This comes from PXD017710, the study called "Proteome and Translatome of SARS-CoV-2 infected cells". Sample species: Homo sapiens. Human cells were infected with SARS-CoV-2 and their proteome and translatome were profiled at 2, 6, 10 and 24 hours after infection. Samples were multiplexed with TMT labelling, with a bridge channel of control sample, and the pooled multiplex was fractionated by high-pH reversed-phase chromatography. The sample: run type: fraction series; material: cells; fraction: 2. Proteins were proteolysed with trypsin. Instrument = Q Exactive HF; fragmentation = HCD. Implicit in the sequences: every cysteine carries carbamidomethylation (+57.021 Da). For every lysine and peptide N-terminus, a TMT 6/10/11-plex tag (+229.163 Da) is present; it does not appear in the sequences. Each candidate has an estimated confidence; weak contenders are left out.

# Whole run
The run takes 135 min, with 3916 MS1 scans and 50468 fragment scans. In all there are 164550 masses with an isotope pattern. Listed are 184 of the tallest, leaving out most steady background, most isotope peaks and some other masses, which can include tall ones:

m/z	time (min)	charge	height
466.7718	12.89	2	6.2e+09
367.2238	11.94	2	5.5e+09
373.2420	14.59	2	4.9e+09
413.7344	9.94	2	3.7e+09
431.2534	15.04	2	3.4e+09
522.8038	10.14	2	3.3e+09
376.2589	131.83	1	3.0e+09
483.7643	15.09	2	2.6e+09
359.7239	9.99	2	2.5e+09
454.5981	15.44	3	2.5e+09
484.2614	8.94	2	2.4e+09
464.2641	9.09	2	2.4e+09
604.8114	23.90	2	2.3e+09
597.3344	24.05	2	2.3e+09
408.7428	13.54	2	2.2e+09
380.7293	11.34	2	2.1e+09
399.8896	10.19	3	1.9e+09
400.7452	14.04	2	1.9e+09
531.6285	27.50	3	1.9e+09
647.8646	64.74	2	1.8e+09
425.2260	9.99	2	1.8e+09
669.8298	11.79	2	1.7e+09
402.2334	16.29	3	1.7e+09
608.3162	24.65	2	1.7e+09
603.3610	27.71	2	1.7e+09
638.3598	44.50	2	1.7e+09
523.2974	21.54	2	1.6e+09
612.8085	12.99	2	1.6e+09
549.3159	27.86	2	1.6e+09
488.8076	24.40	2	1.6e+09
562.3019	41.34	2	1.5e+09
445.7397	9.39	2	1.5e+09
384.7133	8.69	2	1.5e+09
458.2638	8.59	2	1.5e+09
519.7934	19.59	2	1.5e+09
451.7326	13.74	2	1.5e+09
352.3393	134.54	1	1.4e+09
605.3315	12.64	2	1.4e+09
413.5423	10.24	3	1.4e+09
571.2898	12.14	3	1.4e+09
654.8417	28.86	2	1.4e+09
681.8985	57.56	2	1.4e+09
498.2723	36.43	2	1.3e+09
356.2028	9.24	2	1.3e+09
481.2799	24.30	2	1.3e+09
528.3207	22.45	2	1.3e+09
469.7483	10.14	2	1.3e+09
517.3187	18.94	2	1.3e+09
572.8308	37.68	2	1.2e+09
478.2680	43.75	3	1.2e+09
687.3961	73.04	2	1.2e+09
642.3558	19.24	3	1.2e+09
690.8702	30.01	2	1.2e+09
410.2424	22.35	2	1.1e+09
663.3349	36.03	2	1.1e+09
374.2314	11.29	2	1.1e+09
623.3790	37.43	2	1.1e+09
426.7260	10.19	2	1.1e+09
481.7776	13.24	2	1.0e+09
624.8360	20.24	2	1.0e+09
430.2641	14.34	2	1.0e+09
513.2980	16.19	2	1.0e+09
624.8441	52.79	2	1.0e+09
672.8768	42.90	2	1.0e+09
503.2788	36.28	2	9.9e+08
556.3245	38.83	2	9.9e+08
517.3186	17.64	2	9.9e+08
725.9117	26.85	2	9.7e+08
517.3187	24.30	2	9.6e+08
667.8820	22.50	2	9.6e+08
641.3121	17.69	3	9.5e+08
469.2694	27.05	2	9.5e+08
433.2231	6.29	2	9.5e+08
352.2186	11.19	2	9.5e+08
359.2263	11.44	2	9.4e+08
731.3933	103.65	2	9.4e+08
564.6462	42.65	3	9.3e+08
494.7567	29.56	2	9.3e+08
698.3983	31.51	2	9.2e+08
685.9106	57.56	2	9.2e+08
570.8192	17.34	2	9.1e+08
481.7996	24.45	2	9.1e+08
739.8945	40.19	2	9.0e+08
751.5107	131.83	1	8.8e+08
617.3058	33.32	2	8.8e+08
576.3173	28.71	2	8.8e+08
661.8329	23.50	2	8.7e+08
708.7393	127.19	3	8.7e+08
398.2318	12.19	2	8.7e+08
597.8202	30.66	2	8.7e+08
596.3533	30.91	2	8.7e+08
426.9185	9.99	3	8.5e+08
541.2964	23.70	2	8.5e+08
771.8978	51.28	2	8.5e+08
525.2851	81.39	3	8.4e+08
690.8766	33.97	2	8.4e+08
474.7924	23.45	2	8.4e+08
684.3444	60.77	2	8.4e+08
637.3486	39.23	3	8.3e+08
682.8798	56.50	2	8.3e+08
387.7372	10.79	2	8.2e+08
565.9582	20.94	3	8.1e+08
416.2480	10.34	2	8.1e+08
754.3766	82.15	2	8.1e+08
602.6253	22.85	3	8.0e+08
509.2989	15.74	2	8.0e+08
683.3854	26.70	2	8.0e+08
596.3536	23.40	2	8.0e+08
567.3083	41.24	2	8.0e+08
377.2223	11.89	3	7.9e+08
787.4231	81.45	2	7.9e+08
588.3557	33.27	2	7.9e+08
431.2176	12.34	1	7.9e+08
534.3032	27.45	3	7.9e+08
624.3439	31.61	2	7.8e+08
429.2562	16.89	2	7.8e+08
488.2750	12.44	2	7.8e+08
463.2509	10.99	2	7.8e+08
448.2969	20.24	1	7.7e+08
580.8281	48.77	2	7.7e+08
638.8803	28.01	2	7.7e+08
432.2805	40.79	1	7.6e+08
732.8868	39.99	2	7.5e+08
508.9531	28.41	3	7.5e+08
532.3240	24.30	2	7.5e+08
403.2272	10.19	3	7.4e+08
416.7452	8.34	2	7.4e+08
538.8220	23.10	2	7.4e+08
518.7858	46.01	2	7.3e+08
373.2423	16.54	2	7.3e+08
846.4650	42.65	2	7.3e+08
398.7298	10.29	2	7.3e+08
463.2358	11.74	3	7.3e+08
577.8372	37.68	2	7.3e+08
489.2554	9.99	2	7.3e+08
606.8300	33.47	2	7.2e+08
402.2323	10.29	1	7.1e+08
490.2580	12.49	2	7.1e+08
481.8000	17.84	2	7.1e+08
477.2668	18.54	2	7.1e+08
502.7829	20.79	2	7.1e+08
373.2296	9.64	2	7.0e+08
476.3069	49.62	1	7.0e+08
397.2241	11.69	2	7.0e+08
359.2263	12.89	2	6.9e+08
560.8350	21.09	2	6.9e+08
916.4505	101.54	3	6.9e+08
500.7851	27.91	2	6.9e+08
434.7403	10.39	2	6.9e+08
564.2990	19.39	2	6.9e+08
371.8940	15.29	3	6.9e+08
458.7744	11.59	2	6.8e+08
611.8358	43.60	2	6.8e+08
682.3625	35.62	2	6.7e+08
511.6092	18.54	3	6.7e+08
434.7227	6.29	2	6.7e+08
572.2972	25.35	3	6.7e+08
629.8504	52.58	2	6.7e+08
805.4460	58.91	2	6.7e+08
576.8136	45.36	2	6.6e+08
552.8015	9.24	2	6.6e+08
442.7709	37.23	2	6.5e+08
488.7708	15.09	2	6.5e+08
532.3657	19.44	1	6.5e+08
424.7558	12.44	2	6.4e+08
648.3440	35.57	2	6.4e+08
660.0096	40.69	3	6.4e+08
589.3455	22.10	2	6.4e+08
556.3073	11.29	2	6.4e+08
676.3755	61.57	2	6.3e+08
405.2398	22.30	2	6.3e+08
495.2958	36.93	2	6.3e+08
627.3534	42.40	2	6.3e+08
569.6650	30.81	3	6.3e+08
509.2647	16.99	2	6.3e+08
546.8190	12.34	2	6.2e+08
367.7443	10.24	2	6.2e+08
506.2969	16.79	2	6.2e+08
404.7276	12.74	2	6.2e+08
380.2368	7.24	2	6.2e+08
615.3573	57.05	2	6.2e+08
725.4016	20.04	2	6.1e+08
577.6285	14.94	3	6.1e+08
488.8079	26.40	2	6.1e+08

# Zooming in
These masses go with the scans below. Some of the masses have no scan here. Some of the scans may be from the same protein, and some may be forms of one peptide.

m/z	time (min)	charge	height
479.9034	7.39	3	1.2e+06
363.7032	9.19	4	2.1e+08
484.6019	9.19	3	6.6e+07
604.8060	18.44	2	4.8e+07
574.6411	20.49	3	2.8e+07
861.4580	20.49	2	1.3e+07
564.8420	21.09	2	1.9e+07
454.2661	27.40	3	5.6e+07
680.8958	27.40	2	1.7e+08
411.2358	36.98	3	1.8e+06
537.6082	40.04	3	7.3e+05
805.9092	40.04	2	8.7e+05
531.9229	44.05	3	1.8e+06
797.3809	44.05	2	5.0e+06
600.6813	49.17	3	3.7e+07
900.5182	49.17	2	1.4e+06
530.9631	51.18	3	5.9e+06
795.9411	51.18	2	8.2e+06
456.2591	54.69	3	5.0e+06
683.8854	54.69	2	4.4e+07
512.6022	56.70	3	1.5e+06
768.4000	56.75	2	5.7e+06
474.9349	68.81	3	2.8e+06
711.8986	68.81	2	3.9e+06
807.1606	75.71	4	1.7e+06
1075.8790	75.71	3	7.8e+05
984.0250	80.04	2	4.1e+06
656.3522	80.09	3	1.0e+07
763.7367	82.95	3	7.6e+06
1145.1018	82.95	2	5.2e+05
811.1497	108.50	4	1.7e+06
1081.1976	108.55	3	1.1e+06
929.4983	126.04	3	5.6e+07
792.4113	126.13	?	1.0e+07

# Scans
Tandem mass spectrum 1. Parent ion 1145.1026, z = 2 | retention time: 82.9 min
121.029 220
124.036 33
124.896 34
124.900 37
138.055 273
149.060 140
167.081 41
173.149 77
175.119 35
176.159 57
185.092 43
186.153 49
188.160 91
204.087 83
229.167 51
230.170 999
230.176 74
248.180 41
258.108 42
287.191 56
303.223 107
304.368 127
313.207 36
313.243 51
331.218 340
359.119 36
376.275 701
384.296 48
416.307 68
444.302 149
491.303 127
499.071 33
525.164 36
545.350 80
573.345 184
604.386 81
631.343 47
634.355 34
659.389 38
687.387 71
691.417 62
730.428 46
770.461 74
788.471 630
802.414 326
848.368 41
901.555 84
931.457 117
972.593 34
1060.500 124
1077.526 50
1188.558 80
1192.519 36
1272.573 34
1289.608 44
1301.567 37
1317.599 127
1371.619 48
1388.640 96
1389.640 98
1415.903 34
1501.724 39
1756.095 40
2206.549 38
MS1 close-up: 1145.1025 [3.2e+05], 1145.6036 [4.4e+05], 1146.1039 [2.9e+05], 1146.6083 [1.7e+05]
Suggested sequence: TLENDEEQEALPSLDK
Posterior probability: 99%
Source protein: 5'-nucleotidase domain-containing protein 1 (NT5DC1, Q5TFE4)
Fragment matches: 230.170 tag ion, 376.275 y1, 788.471 y5, 331.218 b1, 802.414 b5, 573.345 b3, 444.302 b2, 491.303 y2, 1317.599 b9, 1060.500 b7, 931.457 b6, 303.223 a1, 1389.640 b10 13C, 1388.640 b10, 901.555 y6, 604.386 y3, 545.350 a3, 1188.558 b8, 770.461 y5-H2O, 687.387 b4, 416.307 a2, 691.417 y4, 1371.619 b10-NH3, 1289.608 a9, 185.092 internal-PS, 258.108 internal-EQ, 167.081 internal-PS-H2O, 1501.724 b11, 659.389 a4, 359.119 internal-END, 972.593 y7

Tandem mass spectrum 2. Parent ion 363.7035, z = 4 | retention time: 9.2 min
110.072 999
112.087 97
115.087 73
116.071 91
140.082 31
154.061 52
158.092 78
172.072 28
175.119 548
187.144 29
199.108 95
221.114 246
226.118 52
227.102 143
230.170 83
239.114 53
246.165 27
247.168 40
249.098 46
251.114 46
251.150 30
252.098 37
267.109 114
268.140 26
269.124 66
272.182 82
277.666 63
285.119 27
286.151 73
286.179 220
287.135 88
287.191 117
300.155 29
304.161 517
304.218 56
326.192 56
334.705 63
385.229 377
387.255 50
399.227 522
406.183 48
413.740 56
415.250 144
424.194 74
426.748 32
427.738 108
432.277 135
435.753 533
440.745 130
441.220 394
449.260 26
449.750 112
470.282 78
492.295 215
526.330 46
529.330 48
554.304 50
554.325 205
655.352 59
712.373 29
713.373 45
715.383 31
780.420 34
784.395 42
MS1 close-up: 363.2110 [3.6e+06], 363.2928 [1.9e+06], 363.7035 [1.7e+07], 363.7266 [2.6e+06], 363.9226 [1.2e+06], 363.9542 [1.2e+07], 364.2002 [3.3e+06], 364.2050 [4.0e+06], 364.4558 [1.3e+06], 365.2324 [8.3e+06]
Suggested sequence: GQRPETLHER
Posterior probability: 99%
Source protein: Sigma intracellular receptor 2 (TMEM97, Q5BJF2)
Fragment matches: 110.072 immonium H, 175.119 y1, 399.227 b5^2, 304.161 y2, 441.220 y3, 221.114 y3^2, 286.179 b3^2, 554.325 b3-NH3, 415.250 b2, 227.102 internal-PE, 440.745 b6-H2O^2, 287.191 b1, 267.109 internal-HE, 449.750 b6^2, 112.087 immonium R-NH3, 199.108 internal-PE-CO, 287.135 y2-NH3, 230.170 tag ion, 158.092 y1-NH3, 424.194 y3-NH3, 286.151 y2-H2O, 277.666 b3-NH3^2, 334.705 b4^2, 655.352 y5, 326.192 b4-NH3^2, 239.114 internal-HE-CO, 554.304 y4, 387.255 a2, 249.098 internal-HE-H2O, 784.395 y6, 780.420 b5-NH3, 251.150 internal-LH

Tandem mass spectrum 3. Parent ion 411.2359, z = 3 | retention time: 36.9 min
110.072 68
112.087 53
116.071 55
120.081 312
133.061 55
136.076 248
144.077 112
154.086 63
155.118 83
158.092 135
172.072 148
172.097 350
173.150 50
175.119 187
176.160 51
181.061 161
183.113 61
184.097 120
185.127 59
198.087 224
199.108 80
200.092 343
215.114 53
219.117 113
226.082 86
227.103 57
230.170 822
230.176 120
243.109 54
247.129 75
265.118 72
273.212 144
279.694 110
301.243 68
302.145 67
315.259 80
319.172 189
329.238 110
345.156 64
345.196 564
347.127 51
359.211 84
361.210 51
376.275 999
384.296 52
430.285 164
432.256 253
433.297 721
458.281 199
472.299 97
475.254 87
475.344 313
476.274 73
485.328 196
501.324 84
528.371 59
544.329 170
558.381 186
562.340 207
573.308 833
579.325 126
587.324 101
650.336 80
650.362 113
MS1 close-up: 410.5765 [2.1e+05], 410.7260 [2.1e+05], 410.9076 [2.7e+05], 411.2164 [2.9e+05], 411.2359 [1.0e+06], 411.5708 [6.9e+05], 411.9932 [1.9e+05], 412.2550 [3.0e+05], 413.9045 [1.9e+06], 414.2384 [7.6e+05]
Suggested sequence: DIDPEGK
Posterior probability: 99%
Source protein: DNA-directed RNA polymerases I, II, and III subunit RPABC3 (POLR2H, P52434)
Fragment matches: 376.275 y1, 573.308 b3, 230.170 tag ion, 433.297 y2, 345.196 b1, 562.340 y3, 458.281 b2, 544.329 y3-H2O, 430.285 a2

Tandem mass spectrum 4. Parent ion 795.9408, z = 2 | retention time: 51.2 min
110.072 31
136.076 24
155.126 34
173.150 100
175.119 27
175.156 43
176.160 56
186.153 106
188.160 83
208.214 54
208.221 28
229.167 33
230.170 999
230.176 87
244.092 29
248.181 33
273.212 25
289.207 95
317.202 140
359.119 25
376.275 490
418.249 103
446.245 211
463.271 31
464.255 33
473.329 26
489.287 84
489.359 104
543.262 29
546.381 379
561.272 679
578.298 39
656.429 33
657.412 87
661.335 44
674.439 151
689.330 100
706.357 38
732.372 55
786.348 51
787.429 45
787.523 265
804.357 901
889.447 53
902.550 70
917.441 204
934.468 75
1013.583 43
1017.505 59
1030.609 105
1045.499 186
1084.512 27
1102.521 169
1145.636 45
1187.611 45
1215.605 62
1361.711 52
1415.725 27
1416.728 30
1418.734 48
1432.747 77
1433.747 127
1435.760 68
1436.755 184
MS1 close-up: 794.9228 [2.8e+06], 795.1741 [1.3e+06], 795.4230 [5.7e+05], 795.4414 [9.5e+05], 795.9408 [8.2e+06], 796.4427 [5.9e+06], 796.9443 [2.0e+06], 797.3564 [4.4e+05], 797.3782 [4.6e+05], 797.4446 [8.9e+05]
Suggested sequence: SEDQDLQGLK
Posterior probability: 99%
Source protein: Methyl-CpG-binding protein 2 (MECP2, P51608)
Fragment matches: 230.170 tag ion, 804.357 b5, 561.272 b3, 376.275 y1, 546.381 y3, 787.523 y5, 446.245 b2, 917.441 b6, 1045.499 b7, 1102.521 b8, 674.439 y4, 317.202 b1, 1030.609 y7, 489.359 y2, 418.249 a2, 689.330 b4, 289.207 a1, 657.412 y4-NH3, 902.550 y6, 1215.605 b9, 1017.505 a7, 889.447 a6, 786.348 b5-H2O, 1145.636 y8, 1187.611 a9, 787.429 precursor-NH3^2, 661.335 a4, 1013.583 y7-NH3, 656.429 y4-H2O, 244.092 internal-DQ, 543.262 b3-H2O, 1084.512 b8-H2O, 359.119 internal-DQD

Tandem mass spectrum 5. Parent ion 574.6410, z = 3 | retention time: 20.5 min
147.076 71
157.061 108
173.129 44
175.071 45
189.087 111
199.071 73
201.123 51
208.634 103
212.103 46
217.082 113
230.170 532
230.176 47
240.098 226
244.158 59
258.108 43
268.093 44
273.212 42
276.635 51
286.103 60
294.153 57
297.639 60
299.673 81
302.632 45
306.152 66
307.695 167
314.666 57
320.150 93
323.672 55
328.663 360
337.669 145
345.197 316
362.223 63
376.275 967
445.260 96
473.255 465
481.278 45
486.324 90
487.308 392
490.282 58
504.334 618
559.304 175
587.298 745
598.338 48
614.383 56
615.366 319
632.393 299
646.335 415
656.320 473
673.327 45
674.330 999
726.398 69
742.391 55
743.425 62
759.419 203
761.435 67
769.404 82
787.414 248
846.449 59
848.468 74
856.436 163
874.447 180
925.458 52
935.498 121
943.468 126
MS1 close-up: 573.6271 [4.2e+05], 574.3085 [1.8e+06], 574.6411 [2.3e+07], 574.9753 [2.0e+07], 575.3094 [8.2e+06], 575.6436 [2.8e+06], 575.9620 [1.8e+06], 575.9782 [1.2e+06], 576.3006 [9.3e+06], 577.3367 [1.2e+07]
Suggested sequence: DQNSLSSEQQK
Posterior probability: 99%
Source protein: Lysophospholipid acyltransferase 5 (LPCAT3, Q6P1A2)
Fragment matches: 674.330 b4, 376.275 y1, 587.298 b3, 504.334 y2, 230.170 tag ion, 656.320 b4-H2O, 473.255 b2, 646.335 a4, 487.308 y2-NH3, 615.366 y3-NH3, 345.197 b1, 632.393 y3, 787.414 b5, 240.098 internal-EQ-H2O, 759.419 a5, 874.447 b6, 559.304 a3, 856.436 b6-H2O, 943.468 b7-H2O, 935.498 y6, 217.082 internal-SE, 189.087 internal-SE-CO, 157.061 internal-SS-H2O, 445.260 a2, 486.324 y2-H2O, 769.404 b5-H2O, 848.468 y5, 199.071 internal-SE-H2O, 147.076 internal-SS-CO, 761.435 y4, 743.425 y4-H2O, 244.158 y2-NH3^2, 846.449 a6, 614.383 y3-H2O, 201.123 internal-SL, 175.071 internal-SS, 173.129 internal-SL-CO, 258.108 internal-EQ

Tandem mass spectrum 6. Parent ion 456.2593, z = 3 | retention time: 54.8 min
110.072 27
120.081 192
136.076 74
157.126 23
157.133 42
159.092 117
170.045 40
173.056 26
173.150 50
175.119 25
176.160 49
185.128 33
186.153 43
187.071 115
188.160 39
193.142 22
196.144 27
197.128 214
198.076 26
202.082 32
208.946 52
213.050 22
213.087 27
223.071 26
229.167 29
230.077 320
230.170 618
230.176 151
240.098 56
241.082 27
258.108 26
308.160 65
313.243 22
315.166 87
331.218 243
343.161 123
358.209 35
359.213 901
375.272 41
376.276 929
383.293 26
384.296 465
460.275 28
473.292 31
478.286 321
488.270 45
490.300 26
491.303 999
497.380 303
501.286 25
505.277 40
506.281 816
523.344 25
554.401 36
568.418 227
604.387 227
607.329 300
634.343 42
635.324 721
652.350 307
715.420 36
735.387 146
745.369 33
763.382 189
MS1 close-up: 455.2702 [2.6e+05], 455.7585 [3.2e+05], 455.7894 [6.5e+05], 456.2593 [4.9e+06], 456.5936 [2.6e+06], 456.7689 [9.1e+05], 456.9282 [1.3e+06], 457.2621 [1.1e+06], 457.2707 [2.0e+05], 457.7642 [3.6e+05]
Suggested sequence: EFEQIDK
Posterior probability: 99%
Source protein: Tyrosine-protein phosphatase non-receptor type 1 (PTPN1, P18031)
Fragment matches: 491.303 y2, 376.276 y1, 359.213 b1, 506.281 b2, 635.324 b3, 230.170 tag ion, 478.286 a2, 607.329 a3, 331.218 a1, 604.387 y3, 120.081 immonium F, 763.382 b4, 735.387 a4, 240.098 internal-EQ-H2O, 488.270 b2-H2O, 715.420 y4-NH3, 358.209 y4-NH3^2, 745.369 b4-H2O, 473.292 y2-H2O, 258.108 internal-EQ

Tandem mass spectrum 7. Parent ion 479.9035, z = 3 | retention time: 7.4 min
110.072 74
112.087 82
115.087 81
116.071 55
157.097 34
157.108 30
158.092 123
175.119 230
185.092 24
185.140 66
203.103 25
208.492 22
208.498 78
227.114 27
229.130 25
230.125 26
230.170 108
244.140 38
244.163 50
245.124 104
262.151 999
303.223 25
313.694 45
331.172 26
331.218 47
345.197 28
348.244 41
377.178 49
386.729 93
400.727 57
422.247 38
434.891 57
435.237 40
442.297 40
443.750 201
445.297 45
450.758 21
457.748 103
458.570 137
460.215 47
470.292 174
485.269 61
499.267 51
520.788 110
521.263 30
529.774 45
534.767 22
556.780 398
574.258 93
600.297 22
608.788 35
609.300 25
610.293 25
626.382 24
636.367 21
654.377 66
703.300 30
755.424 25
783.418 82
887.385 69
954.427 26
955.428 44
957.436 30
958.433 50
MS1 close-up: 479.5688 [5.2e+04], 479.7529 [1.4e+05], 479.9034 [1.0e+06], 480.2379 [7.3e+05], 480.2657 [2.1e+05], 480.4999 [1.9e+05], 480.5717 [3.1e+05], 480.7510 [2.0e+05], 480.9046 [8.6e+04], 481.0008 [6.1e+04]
Suggested sequence: TRPSENM(+15.99)DSR
Posterior probability: 99%
Source protein: Signal-induced proliferation-associated 1-like protein 1 (SIPA1L1, O43166)
Fragment matches: 262.151 y2, 175.119 y1, 470.292 b2-NH3, 458.570 precursor-CH4SO^3, 158.092 y1-NH3, 230.170 tag ion, 245.124 y2-NH3, 457.748 b6^2, 574.258 y5-CH4SO, 783.418 b5-NH3, 112.087 immonium R-NH3, 887.385 y8-CH4SO, 654.377 b4-NH3, 400.727 b5^2, 244.163 b2^2, 377.178 y3, 460.215 y4-CH4SO, 331.218 b1, 244.140 y2-H2O, 157.097 internal-PS-CO, 157.108 y1-H2O, 703.300 y6-CH4SO, 303.223 a1, 185.092 internal-PS

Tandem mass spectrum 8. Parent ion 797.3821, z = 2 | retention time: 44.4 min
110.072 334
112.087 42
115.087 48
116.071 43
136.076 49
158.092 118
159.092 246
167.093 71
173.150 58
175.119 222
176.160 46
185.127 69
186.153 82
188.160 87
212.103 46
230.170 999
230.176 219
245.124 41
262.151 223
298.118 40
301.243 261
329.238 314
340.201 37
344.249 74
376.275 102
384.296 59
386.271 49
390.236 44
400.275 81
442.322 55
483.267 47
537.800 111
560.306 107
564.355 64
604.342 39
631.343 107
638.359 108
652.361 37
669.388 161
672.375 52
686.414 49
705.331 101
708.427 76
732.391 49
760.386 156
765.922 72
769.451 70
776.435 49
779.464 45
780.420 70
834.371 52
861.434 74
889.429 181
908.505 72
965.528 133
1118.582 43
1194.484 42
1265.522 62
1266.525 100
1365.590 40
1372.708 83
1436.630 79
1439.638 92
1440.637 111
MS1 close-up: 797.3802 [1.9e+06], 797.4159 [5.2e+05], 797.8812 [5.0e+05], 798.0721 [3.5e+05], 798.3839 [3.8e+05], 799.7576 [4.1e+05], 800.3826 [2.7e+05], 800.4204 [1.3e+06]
Suggested sequence: VACAEEWQESR
Posterior probability: 99%
Source protein: TIP41-like protein (TIPRL, O75663)
Fragment matches: 230.170 tag ion, 329.238 b1, 301.243 a1, 159.092 immonium W, 262.151 y2, 175.119 y1, 889.429 b6, 760.386 b5, 158.092 y1-NH3, 560.306 b3, 631.343 b4, 705.331 y5, 400.275 b2, 861.434 a6, 1265.522 y10, 834.371 y6, 732.391 a5, 1194.484 y9, 112.087 immonium R-NH3, 245.124 y2-NH3

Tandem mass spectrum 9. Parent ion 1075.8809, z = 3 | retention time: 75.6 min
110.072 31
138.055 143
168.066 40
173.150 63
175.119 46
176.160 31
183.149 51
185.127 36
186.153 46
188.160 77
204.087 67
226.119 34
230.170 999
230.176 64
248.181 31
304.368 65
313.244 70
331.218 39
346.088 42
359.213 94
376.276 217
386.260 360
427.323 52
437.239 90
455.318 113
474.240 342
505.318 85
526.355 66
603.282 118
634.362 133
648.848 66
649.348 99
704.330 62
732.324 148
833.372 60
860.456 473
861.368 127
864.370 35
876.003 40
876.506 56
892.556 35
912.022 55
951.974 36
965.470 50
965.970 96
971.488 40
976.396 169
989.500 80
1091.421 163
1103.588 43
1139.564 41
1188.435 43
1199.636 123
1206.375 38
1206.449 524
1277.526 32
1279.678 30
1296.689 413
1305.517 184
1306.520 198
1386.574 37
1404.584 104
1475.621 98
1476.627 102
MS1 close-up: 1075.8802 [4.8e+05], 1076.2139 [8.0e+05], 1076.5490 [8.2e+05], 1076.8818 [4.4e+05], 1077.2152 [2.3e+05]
Suggested sequence: EDEEEDDDVVAPKPPIEPEEEK
Posterior probability: 99%
Source protein: Cytoplasmic dynein 1 intermediate chain 2 (DYNC1I2, Q13409)
Fragment matches: 230.170 tag ion, 1206.449 b8, 860.456 y5, 1296.689 y9, 474.240 b2, 376.276 y1, 1306.520 b9 13C, 1305.517 b9, 976.396 b6, 1091.421 b7, 732.324 b4, 634.362 y3, 861.368 b5, 1199.636 y8, 603.282 b3, 455.318 internal-PK, 1404.584 b10, 1476.627 b11 13C, 649.348 y9^2 13C, 1475.621 b11, 965.970 b13^2 13C, 359.213 b1, 437.239 internal-PPIE, 505.318 y2, 989.500 y6, 648.848 y9^2, 526.355 internal-APK, 704.330 a4, 833.372 a5, 876.506 y11^2 13C, 427.323 internal-PK-CO, 965.470 b13^2, 1188.435 b8-H2O, 346.088 internal-DDD, 971.488 y6-H2O, 876.003 y11^2, 331.218 a1, 1386.574 b10-H2O, 1277.526 a9

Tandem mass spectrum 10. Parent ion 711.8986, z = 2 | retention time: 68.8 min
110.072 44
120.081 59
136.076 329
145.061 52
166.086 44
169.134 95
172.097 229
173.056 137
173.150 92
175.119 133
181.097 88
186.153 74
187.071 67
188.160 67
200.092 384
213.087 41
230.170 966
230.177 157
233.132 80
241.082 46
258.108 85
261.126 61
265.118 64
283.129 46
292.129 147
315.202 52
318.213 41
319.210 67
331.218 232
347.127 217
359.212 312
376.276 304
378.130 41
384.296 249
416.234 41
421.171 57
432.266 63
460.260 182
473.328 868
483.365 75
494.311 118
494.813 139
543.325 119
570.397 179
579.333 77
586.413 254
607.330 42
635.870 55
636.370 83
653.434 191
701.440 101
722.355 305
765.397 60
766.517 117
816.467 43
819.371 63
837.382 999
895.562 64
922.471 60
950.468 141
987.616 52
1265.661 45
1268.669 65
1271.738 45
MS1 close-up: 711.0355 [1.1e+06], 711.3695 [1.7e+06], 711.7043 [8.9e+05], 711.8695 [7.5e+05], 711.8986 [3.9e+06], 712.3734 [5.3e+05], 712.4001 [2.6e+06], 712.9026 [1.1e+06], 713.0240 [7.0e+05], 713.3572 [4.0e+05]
Suggested sequence: ETFDDLPK
Posterior probability: 99%
Source protein: Ras-related protein Rab-12 (RAB12, Q6IQ22)
Fragment matches: 837.382 b5, 230.170 tag ion, 473.328 y2, 359.212 b1, 722.355 b4, 376.276 y1, 586.413 y3, 331.218 a1, 460.260 b2, 950.468 b6, 701.440 y4, 579.333 a3, 432.266 a2, 819.371 b5-H2O, 922.471 a6, 120.081 immonium F, 816.467 y5, 607.330 b3, 378.130 internal-FDD

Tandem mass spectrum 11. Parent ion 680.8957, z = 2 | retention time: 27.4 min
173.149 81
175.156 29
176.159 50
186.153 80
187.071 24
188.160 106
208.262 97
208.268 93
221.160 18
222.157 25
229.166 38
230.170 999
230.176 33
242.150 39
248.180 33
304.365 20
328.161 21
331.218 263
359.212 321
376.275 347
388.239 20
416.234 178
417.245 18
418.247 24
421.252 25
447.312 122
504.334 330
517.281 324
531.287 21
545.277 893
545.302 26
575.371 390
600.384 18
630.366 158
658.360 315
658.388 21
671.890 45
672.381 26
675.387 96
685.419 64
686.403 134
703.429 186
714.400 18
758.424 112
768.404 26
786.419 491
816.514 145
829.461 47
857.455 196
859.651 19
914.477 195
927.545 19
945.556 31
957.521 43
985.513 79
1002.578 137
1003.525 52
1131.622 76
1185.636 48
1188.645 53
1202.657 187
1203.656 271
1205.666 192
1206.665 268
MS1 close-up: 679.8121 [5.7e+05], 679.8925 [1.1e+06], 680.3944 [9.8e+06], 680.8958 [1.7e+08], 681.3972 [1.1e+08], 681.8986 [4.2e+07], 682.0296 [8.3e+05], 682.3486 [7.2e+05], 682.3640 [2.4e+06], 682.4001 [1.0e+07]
Suggested sequence: EGEIQAGAK
Posterior probability: 99%
Source protein: Cytoplasmic dynein 1 intermediate chain 2 (DYNC1I2, Q13409)
Fragment matches: 230.170 tag ion, 545.277 b3, 786.419 b5, 575.371 y4, 376.275 y1, 504.334 y3, 517.281 a3, 359.212 b1, 658.360 b4, 331.218 a1, 857.455 b6, 914.477 b7, 703.429 y5, 416.234 b2, 630.366 a4, 816.514 y6, 1002.578 y8, 686.403 y5-NH3, 447.312 y2, 758.424 a5, 985.513 b8, 829.461 a6, 671.890 precursor-H2O^2, 957.521 a8, 242.150 internal-IQ, 945.556 y7, 768.404 b5-H2O, 672.381 precursor-NH3^2, 187.071 internal-GE, 328.161 internal-QAGA, 388.239 a2, 927.545 y7-H2O

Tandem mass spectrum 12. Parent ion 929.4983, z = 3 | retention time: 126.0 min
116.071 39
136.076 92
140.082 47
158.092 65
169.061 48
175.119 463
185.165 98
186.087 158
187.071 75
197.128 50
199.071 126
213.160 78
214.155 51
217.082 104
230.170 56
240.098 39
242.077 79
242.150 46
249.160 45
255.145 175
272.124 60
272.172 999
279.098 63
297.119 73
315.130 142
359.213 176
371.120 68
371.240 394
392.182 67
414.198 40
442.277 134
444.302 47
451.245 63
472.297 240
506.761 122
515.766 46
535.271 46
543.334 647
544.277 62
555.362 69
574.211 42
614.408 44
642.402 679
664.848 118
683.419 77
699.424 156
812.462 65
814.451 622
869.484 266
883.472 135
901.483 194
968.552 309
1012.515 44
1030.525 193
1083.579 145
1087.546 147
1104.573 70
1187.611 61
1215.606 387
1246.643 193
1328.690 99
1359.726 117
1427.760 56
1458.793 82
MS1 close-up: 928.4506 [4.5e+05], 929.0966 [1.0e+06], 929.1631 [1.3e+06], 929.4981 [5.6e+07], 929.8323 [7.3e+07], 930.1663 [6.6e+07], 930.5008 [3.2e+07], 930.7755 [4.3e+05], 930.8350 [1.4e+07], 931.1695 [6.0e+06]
Suggested sequence: EIAVGDSEGQIVIYDVGEQIAVPR
Posterior probability: 99%
Source protein: Cytoplasmic dynein 1 intermediate chain 2 (DYNC1I2, Q13409)
Fragment matches: 272.172 y2, 642.402 b4, 543.334 b3, 814.451 b6, 175.119 y1, 371.240 y3, 1215.606 b10, 968.552 y9, 869.484 y8, 472.297 b2, 901.483 b7, 1246.643 y11, 1030.525 b8, 359.213 b1, 255.145 y2-NH3, 186.087 internal-GQ, 699.424 b5, 1087.546 b9, 1083.579 y10, 315.130 internal-EGQ, 883.472 b7-H2O, 442.277 y4, 199.071 internal-SE-H2O, 1359.726 y12, 217.082 internal-SE, 1328.690 b11, 185.165 internal-IV-CO, 136.076 immonium Y, 1458.793 y13, 213.160 internal-IV, 683.419 y6, 187.071 internal-EG, 297.119 internal-EGQ-H2O, 555.362 y5, 392.182 internal-IYD, 812.462 y7, 158.092 y1-NH3, 279.098 internal-YD, 1187.611 a10, 272.124 internal-VGD, 1427.760 b12, 230.170 tag ion, 214.155 internal-QI-CO, 197.128 internal-VP, 169.061 internal-EG-H2O, 444.302 a2, 242.150 internal-QI, 614.408 a4, 1012.515 b8-H2O, 414.198 internal-VGEQ

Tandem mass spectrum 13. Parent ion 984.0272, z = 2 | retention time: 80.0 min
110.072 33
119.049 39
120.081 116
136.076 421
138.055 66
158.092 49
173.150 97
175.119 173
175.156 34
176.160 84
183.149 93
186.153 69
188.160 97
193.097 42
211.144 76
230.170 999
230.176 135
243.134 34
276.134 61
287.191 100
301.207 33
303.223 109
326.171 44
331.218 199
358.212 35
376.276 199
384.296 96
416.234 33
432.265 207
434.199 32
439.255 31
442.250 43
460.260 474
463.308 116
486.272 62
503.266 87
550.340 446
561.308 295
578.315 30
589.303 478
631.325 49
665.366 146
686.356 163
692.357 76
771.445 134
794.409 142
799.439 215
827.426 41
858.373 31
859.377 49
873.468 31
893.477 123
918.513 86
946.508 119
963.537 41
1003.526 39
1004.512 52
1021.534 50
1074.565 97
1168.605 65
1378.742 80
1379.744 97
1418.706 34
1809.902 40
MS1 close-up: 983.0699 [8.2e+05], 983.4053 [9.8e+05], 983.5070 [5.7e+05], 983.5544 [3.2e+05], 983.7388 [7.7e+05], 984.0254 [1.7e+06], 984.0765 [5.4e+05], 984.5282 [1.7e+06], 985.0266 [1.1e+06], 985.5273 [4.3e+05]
Suggested sequence: TEEPLFQVEDSSK
Posterior probability: 99%
Source protein: Late secretory pathway protein AVL9 homolog (AVL9, Q8NBF6)
Fragment matches: 230.170 tag ion, 589.303 b3, 460.260 b2, 550.340 y3, 561.308 a3, 799.439 b5, 432.265 a2, 376.276 y1, 331.218 b1, 686.356 b4, 665.366 y4, 794.409 y5, 771.445 a5, 893.477 y6, 946.508 b6, 120.081 immonium F, 463.308 y2, 303.223 a1, 1074.565 b7, 1379.744 y10 13C, 183.149 internal-PL-CO, 918.513 a6, 1378.742 y10, 211.144 internal-PL, 1168.605 y8, 486.272 internal-PLFQ, 276.134 internal-FQ, 1004.512 y7-NH3, 1021.534 y7, 442.250 b2-H2O, 1003.526 y7-H2O, 358.212 internal-PLF

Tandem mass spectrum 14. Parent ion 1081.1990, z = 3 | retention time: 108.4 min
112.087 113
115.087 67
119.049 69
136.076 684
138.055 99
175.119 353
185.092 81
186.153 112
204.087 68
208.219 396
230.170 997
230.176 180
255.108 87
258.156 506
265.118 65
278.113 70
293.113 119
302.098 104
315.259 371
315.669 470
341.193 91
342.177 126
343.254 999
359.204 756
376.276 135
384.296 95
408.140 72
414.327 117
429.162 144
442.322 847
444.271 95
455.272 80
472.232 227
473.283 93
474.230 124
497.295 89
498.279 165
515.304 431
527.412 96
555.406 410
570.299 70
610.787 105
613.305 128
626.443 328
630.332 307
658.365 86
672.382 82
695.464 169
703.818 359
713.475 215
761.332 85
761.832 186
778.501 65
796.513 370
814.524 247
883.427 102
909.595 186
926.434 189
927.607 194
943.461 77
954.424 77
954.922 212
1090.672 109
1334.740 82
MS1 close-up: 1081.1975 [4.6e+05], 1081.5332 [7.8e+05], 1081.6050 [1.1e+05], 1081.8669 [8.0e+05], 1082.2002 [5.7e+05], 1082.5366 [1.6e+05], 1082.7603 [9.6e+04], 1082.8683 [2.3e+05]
Suggested sequence: LVIASTLYEDGTLDDGEYNPTDDRPSR
Posterior probability: 99%
Source protein: DNA-directed RNA polymerases I, II, and III subunit RPABC3 (POLR2H, P52434)
Fragment matches: 343.254 b1, 230.170 tag ion, 442.322 b2, 359.204 y3, 136.076 immonium Y, 258.156 y4^2, 315.669 y5^2, 515.304 y4, 555.406 b3, 315.259 a1, 796.513 b6-H2O, 703.818 y12^2, 175.119 y1, 626.443 b4, 630.332 y5, 814.524 b6, 472.232 y8^2, 713.475 b5, 927.607 b7, 926.434 y8-NH3, 909.595 b7-H2O, 695.464 b5-H2O, 498.279 y4-NH3, 429.162 internal-PTDD, 613.305 y5-NH3, 342.177 y3-NH3, 293.113 internal-YE, 414.327 a2, 112.087 immonium R-NH3, 1090.672 b8, 610.787 y10^2, 302.098 internal-EDG, 527.412 a3, 341.193 y3-H2O, 497.295 y4-H2O, 761.332 y13^2, 1334.740 b10, 185.092 internal-PS, 943.461 y8, 954.424 y17^2, 408.140 internal-YED, 278.113 internal-YN, 265.118 internal-YE-CO

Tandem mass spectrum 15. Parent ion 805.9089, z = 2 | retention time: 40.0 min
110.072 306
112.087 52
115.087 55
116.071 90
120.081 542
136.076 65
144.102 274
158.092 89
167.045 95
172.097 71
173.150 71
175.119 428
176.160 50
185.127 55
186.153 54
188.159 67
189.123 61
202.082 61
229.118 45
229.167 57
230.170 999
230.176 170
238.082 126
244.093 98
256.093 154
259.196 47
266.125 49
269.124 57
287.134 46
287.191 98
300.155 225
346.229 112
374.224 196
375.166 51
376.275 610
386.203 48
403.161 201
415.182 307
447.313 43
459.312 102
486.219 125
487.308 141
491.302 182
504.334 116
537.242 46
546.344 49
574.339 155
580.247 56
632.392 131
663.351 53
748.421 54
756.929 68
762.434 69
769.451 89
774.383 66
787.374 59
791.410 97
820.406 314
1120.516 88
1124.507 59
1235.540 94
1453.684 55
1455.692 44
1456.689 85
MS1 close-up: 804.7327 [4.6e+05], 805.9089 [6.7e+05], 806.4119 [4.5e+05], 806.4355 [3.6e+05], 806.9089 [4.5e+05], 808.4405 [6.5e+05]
Suggested sequence: GSLSMDQGDDK
Posterior probability: 99%
Source protein: Signal-induced proliferation-associated 1-like protein 1 (SIPA1L1, O43166)
Fragment matches: 230.170 tag ion, 376.275 y1, 820.406 b6, 374.224 b2, 491.302 y2, 574.339 b4, 487.308 b3, 346.229 a2, 459.312 a3, 287.191 b1, 791.410 y5, 1235.540 b10, 1120.516 b9, 774.383 y5-NH3, 1124.507 y8, 663.351 y4, 546.344 a4, 259.196 a1

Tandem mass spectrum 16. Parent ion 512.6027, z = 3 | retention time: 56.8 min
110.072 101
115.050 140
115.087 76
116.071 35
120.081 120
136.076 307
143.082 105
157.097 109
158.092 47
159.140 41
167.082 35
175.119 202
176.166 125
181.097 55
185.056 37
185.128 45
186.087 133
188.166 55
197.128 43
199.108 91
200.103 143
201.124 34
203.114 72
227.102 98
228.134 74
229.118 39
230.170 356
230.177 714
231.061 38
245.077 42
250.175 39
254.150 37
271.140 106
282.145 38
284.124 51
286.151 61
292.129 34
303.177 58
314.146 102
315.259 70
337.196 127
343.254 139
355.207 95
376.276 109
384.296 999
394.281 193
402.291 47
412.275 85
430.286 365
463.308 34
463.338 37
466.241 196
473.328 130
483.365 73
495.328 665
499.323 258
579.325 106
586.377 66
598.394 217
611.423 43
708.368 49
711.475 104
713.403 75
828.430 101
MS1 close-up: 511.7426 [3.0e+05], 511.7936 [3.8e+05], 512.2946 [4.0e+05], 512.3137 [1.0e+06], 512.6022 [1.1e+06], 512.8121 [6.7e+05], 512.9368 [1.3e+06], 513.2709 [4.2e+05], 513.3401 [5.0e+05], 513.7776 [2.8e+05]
Suggested sequence: LSPADDELYQR
Posterior probability: 99%
Source protein: NADH dehydrogenase [ubiquinone] 1 alpha subcomplex assembly factor 3 (NDUFAF3, Q9BU61)
Fragment matches: 430.286 b2, 230.170 tag ion, 136.076 immonium Y, 175.119 y1, 466.241 y3, 343.254 b1, 579.325 y4, 828.430 b6, 412.275 b2-H2O, 713.403 b5, 315.259 a1, 286.151 y2-NH3, 303.177 y2, 284.124 internal-PAD, 708.368 y5, 158.092 y1-NH3, 402.291 a2

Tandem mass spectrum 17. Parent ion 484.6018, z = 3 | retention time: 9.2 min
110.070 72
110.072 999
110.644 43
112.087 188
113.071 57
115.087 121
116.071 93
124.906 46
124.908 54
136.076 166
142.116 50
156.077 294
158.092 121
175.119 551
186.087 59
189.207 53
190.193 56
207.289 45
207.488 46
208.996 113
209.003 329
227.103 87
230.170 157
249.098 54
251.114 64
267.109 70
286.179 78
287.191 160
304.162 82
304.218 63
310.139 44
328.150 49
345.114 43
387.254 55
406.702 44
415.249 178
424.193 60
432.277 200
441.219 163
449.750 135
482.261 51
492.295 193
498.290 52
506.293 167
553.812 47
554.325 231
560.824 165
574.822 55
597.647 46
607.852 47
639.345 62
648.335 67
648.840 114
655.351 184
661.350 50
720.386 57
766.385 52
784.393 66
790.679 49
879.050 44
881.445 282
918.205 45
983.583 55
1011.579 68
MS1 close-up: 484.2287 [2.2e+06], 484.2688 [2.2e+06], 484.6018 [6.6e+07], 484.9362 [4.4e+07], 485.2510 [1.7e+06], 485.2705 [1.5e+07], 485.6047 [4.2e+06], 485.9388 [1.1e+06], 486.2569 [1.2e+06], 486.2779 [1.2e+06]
The same neutral mass as scan 2, in a different charge state and at about the same time. Shared peaks include scan 2's b2, b3^2, b6^2, y1, y2, y3, y5 and y6.
Suggested sequence: GQRPETLHER
Posterior probability: 99%
Source protein: Sigma intracellular receptor 2 (TMEM97, Q5BJF2)
Fragment matches: 110.072 immonium H, 175.119 y1, 881.445 y7, 554.325 b3-NH3, 112.087 immonium R-NH3, 655.351 y5, 415.249 b2, 506.293 b7^2, 441.219 y3, 287.191 b1, 230.170 tag ion, 449.750 b6^2, 158.092 y1-NH3, 227.103 internal-PE, 304.162 y2, 286.179 b3^2, 267.109 internal-HE, 1011.579 b7, 784.393 y6, 639.345 b9^2, 424.193 y3-NH3, 387.254 a2, 574.822 b8^2, 983.583 a7, 249.098 internal-HE-H2O, 766.385 y6-H2O, 328.150 internal-PET, 310.139 internal-PET-H2O

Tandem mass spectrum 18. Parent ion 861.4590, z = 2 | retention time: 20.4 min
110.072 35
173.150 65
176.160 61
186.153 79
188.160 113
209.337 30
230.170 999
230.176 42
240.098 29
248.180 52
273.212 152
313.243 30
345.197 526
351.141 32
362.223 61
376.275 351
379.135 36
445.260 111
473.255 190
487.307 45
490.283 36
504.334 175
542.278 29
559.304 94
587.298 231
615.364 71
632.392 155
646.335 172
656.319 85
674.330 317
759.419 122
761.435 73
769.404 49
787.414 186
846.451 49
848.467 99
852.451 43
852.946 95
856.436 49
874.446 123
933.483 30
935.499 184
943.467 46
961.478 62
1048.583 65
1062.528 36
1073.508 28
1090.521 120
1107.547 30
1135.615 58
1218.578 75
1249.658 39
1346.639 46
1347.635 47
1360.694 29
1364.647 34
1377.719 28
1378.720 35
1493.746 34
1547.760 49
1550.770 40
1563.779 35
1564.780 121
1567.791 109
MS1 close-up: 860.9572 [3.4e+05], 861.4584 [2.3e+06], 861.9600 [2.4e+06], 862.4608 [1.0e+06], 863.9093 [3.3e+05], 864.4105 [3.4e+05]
Same neutral mass as scan 5, in a different charge state and at about the same time. Shared peaks include scan 5's b5, b6, y1, y2, y3, y4, y5 and y6.
Suggested sequence: DQNSLSSEQQK
Posterior probability: 99%
Source protein: Lysophospholipid acyltransferase 5 (LPCAT3, Q6P1A2)
Fragment matches: 230.170 tag ion, 345.197 b1, 376.275 y1, 674.330 b4, 587.298 b3, 473.255 b2, 787.414 b5, 935.499 y6, 504.334 y2, 646.335 a4, 632.392 y3, 874.446 b6, 759.419 a5, 1090.521 b8, 445.260 a2, 848.467 y5, 852.946 precursor-NH3^2, 559.304 a3, 656.319 b4-H2O, 1218.578 b9, 761.435 y4, 615.364 y3-NH3, 1048.583 y7, 961.478 b7, 1135.615 y8, 769.404 b5-H2O, 856.436 b6-H2O, 846.451 a6, 1347.635 b10 13C, 943.467 b7-H2O, 1346.639 b10, 487.307 y2-NH3, 852.451 precursor-H2O^2, 1249.658 y9, 1062.528 a8, 1378.720 y10 13C, 933.483 a7, 1360.694 y10-NH3, 1377.719 y10

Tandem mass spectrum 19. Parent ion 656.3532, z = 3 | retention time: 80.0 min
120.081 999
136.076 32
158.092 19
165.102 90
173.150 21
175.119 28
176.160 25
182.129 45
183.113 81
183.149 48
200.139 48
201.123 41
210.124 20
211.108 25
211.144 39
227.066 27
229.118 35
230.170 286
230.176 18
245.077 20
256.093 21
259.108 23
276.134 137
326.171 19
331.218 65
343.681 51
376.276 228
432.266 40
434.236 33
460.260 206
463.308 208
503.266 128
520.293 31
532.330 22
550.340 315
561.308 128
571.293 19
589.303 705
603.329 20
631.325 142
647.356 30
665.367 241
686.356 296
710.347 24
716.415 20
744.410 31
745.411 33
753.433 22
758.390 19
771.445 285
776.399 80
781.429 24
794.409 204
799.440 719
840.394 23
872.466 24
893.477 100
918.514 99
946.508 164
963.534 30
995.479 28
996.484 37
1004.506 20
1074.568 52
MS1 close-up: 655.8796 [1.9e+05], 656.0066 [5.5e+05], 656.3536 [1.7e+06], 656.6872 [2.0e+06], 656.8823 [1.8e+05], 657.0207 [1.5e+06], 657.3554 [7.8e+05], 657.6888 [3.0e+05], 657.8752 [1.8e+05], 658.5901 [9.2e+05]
The same neutral mass as scan 13, in a different charge state and at about the same time. Shared peaks include scan 13's b6, b7, y1, y2, y3, y4, y5 and y6.
Suggested sequence: TEEPLFQVEDSSK
Posterior probability: 99%
Source protein: Late secretory pathway protein AVL9 homolog (AVL9, Q8NBF6)
Fragment matches: 120.081 immonium F, 799.440 b5, 589.303 b3, 550.340 y3, 686.356 b4, 230.170 tag ion, 771.445 a5, 665.367 y4, 376.276 y1, 463.308 y2, 460.260 b2, 794.409 y5, 946.508 b6, 276.134 internal-FQ, 561.308 a3, 503.266 y11^3, 893.477 y6, 918.514 a6, 776.399 y5-H2O, 331.218 b1, 1074.568 b7, 183.149 internal-PL-CO, 201.123 internal-VE-CO, 432.266 a2, 211.144 internal-PL, 229.118 internal-VE, 647.356 y4-H2O, 227.066 internal-ED-H2O, 211.108 internal-VE-H2O, 781.429 b5-H2O, 532.330 y3-H2O, 1004.506 y7-NH3, 245.077 internal-ED, 571.293 b3-H2O

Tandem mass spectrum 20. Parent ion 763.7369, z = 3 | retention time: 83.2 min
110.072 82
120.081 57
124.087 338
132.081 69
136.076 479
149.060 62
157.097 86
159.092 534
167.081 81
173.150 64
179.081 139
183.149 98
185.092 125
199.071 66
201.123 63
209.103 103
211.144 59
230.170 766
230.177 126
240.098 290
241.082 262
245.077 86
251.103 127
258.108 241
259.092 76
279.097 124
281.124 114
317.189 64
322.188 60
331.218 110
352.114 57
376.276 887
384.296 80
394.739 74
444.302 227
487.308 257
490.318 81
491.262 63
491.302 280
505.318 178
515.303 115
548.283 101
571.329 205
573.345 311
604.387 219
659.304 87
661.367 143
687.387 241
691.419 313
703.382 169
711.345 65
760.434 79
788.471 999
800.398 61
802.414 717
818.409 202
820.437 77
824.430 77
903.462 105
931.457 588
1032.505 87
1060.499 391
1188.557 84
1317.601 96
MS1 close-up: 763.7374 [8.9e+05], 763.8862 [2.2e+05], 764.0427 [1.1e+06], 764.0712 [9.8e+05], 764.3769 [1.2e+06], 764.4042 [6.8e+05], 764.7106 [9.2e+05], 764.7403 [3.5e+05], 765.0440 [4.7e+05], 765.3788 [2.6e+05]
Same neutral mass as scan 1, at another charge and at about the same time. Shared peaks include that scan's b7, b8, b9, y1, y2, y3, y4 and y5.
Suggested sequence: TLENDEEQEALPSLDK
Posterior probability: 99%
Source protein: 5'-nucleotidase domain-containing protein 1 (NT5DC1, Q5TFE4)
Fragment matches: 788.471 y5, 376.276 y1, 230.170 tag ion, 802.414 b5, 931.457 b6, 1060.499 b7, 691.419 y4, 573.345 b3, 240.098 internal-EQ-H2O, 491.302 y2, 241.082 internal-EE-H2O, 258.108 internal-EQ, 687.387 b4, 444.302 b2, 604.387 y3, 185.092 internal-PS, 331.218 b1, 903.462 a6, 183.149 internal-LP-CO, 1317.601 b9, 1032.505 a7, 245.077 internal-DE, 157.097 internal-PS-CO, 1188.557 b8, 167.081 internal-PS-H2O, 259.092 internal-EE, 394.739 y5^2, 201.123 internal-SL, 211.144 internal-LP

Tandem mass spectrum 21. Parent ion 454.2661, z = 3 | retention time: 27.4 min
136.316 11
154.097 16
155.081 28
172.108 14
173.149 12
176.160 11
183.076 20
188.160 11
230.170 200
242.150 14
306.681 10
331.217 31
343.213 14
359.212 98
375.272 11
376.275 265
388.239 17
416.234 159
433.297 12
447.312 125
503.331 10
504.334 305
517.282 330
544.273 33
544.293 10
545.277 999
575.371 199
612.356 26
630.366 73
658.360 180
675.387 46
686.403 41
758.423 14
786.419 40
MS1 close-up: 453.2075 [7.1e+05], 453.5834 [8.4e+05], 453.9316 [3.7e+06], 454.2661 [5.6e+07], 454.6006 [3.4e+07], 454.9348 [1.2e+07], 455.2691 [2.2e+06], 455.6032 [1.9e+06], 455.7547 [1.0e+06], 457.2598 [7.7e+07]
Same neutral mass as scan 11, at another charge and at about the same time. Recurring here: that scan's b2, b3, b4, b5, y1, y2, y3 and y4.
Suggested sequence: EGEIQAGAK
Posterior probability: 99%
Source protein: Cytoplasmic dynein 1 intermediate chain 2 (DYNC1I2, Q13409)
Fragment matches: 545.277 b3, 517.282 a3, 504.334 y3, 376.275 y1, 230.170 tag ion, 575.371 y4, 658.360 b4, 416.234 b2, 447.312 y2, 359.212 b1, 630.366 a4, 686.403 y5-NH3, 786.419 b5, 331.217 a1, 388.239 a2, 758.423 a5, 242.150 internal-IQ

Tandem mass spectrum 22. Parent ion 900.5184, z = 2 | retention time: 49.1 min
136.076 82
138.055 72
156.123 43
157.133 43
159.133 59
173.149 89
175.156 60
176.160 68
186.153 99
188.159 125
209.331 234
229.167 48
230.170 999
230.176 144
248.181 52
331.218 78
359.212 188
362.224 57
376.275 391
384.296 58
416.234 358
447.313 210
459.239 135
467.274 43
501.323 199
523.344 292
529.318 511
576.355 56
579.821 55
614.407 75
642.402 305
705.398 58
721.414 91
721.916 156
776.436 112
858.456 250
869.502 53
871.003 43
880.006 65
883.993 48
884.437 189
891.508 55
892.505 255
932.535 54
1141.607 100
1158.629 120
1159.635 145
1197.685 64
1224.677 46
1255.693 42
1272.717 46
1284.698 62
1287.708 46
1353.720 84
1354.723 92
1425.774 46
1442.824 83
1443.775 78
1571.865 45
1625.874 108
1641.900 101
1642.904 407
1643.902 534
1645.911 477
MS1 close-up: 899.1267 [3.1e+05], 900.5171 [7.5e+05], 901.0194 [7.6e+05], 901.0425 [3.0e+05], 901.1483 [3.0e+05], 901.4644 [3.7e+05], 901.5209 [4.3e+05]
Suggested sequence: EGILPERAEEAK
Posterior probability: 99%
Source protein: Alpha-endosulfine (ENSA, O43768)
Fragment matches: 230.170 tag ion, 529.318 b3, 376.275 y1, 416.234 b2, 642.402 b4, 447.313 y2, 501.323 a3, 359.212 b1, 721.916 y11^2 13C, 1159.635 y8 13C, 1158.629 y8, 776.436 y5, 1141.607 y8-NH3, 1354.723 b10 13C, 721.414 y11^2, 1353.720 b10, 331.218 a1, 614.407 a4, 705.398 y4, 576.355 y3, 891.508 precursor-H2O^2, 579.821 y8^2, 932.535 y6, 1224.677 b9

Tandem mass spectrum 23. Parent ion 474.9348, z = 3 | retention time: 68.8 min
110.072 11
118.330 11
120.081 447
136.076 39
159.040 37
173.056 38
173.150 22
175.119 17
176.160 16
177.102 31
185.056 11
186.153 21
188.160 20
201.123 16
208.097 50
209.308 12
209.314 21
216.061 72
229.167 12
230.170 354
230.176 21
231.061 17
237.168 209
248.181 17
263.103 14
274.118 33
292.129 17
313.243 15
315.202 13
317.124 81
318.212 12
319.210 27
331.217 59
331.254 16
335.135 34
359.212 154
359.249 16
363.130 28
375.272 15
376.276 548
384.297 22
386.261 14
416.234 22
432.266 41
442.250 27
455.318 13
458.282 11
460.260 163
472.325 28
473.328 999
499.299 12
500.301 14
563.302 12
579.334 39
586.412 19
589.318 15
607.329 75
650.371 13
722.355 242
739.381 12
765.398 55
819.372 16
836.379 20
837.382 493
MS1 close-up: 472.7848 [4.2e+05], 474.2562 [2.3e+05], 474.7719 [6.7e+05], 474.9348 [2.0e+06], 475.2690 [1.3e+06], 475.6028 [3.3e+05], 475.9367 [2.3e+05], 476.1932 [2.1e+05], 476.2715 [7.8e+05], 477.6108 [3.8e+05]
Same neutral mass as scan 10, at another charge and at about the same time. Recurring here: scan 10's b1, b2, b3, b4, b5, y1, y2 and y3.
Suggested sequence: ETFDDLPK
Posterior probability: 99%
Source protein: Ras-related protein Rab-12 (RAB12, Q6IQ22)
Fragment matches: 473.328 y2, 376.276 y1, 837.382 b5, 120.081 immonium F, 230.170 tag ion, 722.355 b4, 237.168 y2^2, 460.260 b2, 359.212 b1, 607.329 b3, 331.217 a1, 432.266 a2, 579.334 a3, 442.250 b2-H2O, 586.412 y3, 231.061 internal-DD, 359.249 y1-NH3, 819.372 b5-H2O, 589.318 b3-H2O, 263.103 internal-FD, 455.318 y2-H2O

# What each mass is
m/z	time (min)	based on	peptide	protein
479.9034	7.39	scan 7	TRPSENM(+15.99)DSR	SIPA1L1
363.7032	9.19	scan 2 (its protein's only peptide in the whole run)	GQRPETLHER	TMEM97 (rests on one peptide)
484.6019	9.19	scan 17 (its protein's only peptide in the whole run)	GQRPETLHER	TMEM97 (rests on one peptide)
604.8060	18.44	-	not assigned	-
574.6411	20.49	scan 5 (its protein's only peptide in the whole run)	DQNSLSSEQQK	LPCAT3 (rests on one peptide)
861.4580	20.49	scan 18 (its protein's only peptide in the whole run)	DQNSLSSEQQK	LPCAT3 (rests on one peptide)
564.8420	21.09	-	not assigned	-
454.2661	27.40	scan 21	EGEIQAGAK	DYNC1I2
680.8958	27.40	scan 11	EGEIQAGAK	DYNC1I2
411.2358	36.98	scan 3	DIDPEGK	POLR2H
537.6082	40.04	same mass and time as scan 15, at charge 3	GSLSMDQGDDK	SIPA1L1
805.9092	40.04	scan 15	GSLSMDQGDDK	SIPA1L1
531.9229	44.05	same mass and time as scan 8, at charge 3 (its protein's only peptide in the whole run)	VACAEEWQESR	TIPRL (rests on one peptide)
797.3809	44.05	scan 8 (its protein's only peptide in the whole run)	VACAEEWQESR	TIPRL (rests on one peptide)
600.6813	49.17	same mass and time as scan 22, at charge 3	EGILPERAEEAK	ENSA
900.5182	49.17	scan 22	EGILPERAEEAK	ENSA
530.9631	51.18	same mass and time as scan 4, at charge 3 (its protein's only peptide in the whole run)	SEDQDLQGLK	MECP2 (rests on one peptide)
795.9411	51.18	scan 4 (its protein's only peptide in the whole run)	SEDQDLQGLK	MECP2 (rests on one peptide)
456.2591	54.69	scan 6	EFEQIDK	PTPN1
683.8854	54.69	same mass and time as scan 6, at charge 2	EFEQIDK	PTPN1
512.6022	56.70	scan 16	LSPADDELYQR	NDUFAF3
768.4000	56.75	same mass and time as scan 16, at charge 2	LSPADDELYQR	NDUFAF3
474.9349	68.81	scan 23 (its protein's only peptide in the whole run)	ETFDDLPK	RAB12 (rests on one peptide)
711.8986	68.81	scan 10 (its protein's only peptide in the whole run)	ETFDDLPK	RAB12 (rests on one peptide)
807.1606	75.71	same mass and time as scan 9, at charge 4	EDEEEDDDVVAPKPPIEPEEEK	DYNC1I2
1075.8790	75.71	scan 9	EDEEEDDDVVAPKPPIEPEEEK	DYNC1I2
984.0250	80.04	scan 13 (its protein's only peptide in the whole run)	TEEPLFQVEDSSK	AVL9 (rests on one peptide)
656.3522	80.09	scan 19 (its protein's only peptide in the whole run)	TEEPLFQVEDSSK	AVL9 (rests on one peptide)
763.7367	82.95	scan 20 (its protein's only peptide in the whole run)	TLENDEEQEALPSLDK	NT5DC1 (rests on one peptide)
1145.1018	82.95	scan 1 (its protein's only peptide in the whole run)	TLENDEEQEALPSLDK	NT5DC1 (rests on one peptide)
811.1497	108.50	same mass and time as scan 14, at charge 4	LVIASTLYEDGTLDDGEYNPTDDRPSR	POLR2H
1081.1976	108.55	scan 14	LVIASTLYEDGTLDDGEYNPTDDRPSR	POLR2H
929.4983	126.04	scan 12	EIAVGDSEGQIVIYDVGEQIAVPR	DYNC1I2
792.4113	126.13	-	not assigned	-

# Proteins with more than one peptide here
- Scans 3 and 14: 2 peptides of DNA-directed RNA polymerases I, II, and III subunit RPABC3 (POLR2H, P52434). These scans cover residues 14-20 and 58-84 of its 150 residues.
- Scans 7 and 15: 2 peptides of Signal-induced proliferation-associated 1-like protein 1 (SIPA1L1, O43166). These scans cover residues 143-152 and 396-406 of its 1804 residues.
- Scans 9, 11, 12 and 21: 3 peptides of Cytoplasmic dynein 1 intermediate chain 2 (DYNC1I2, Q13409). These scans cover residues 170-191, 256-264 and 584-607 of its 638 residues.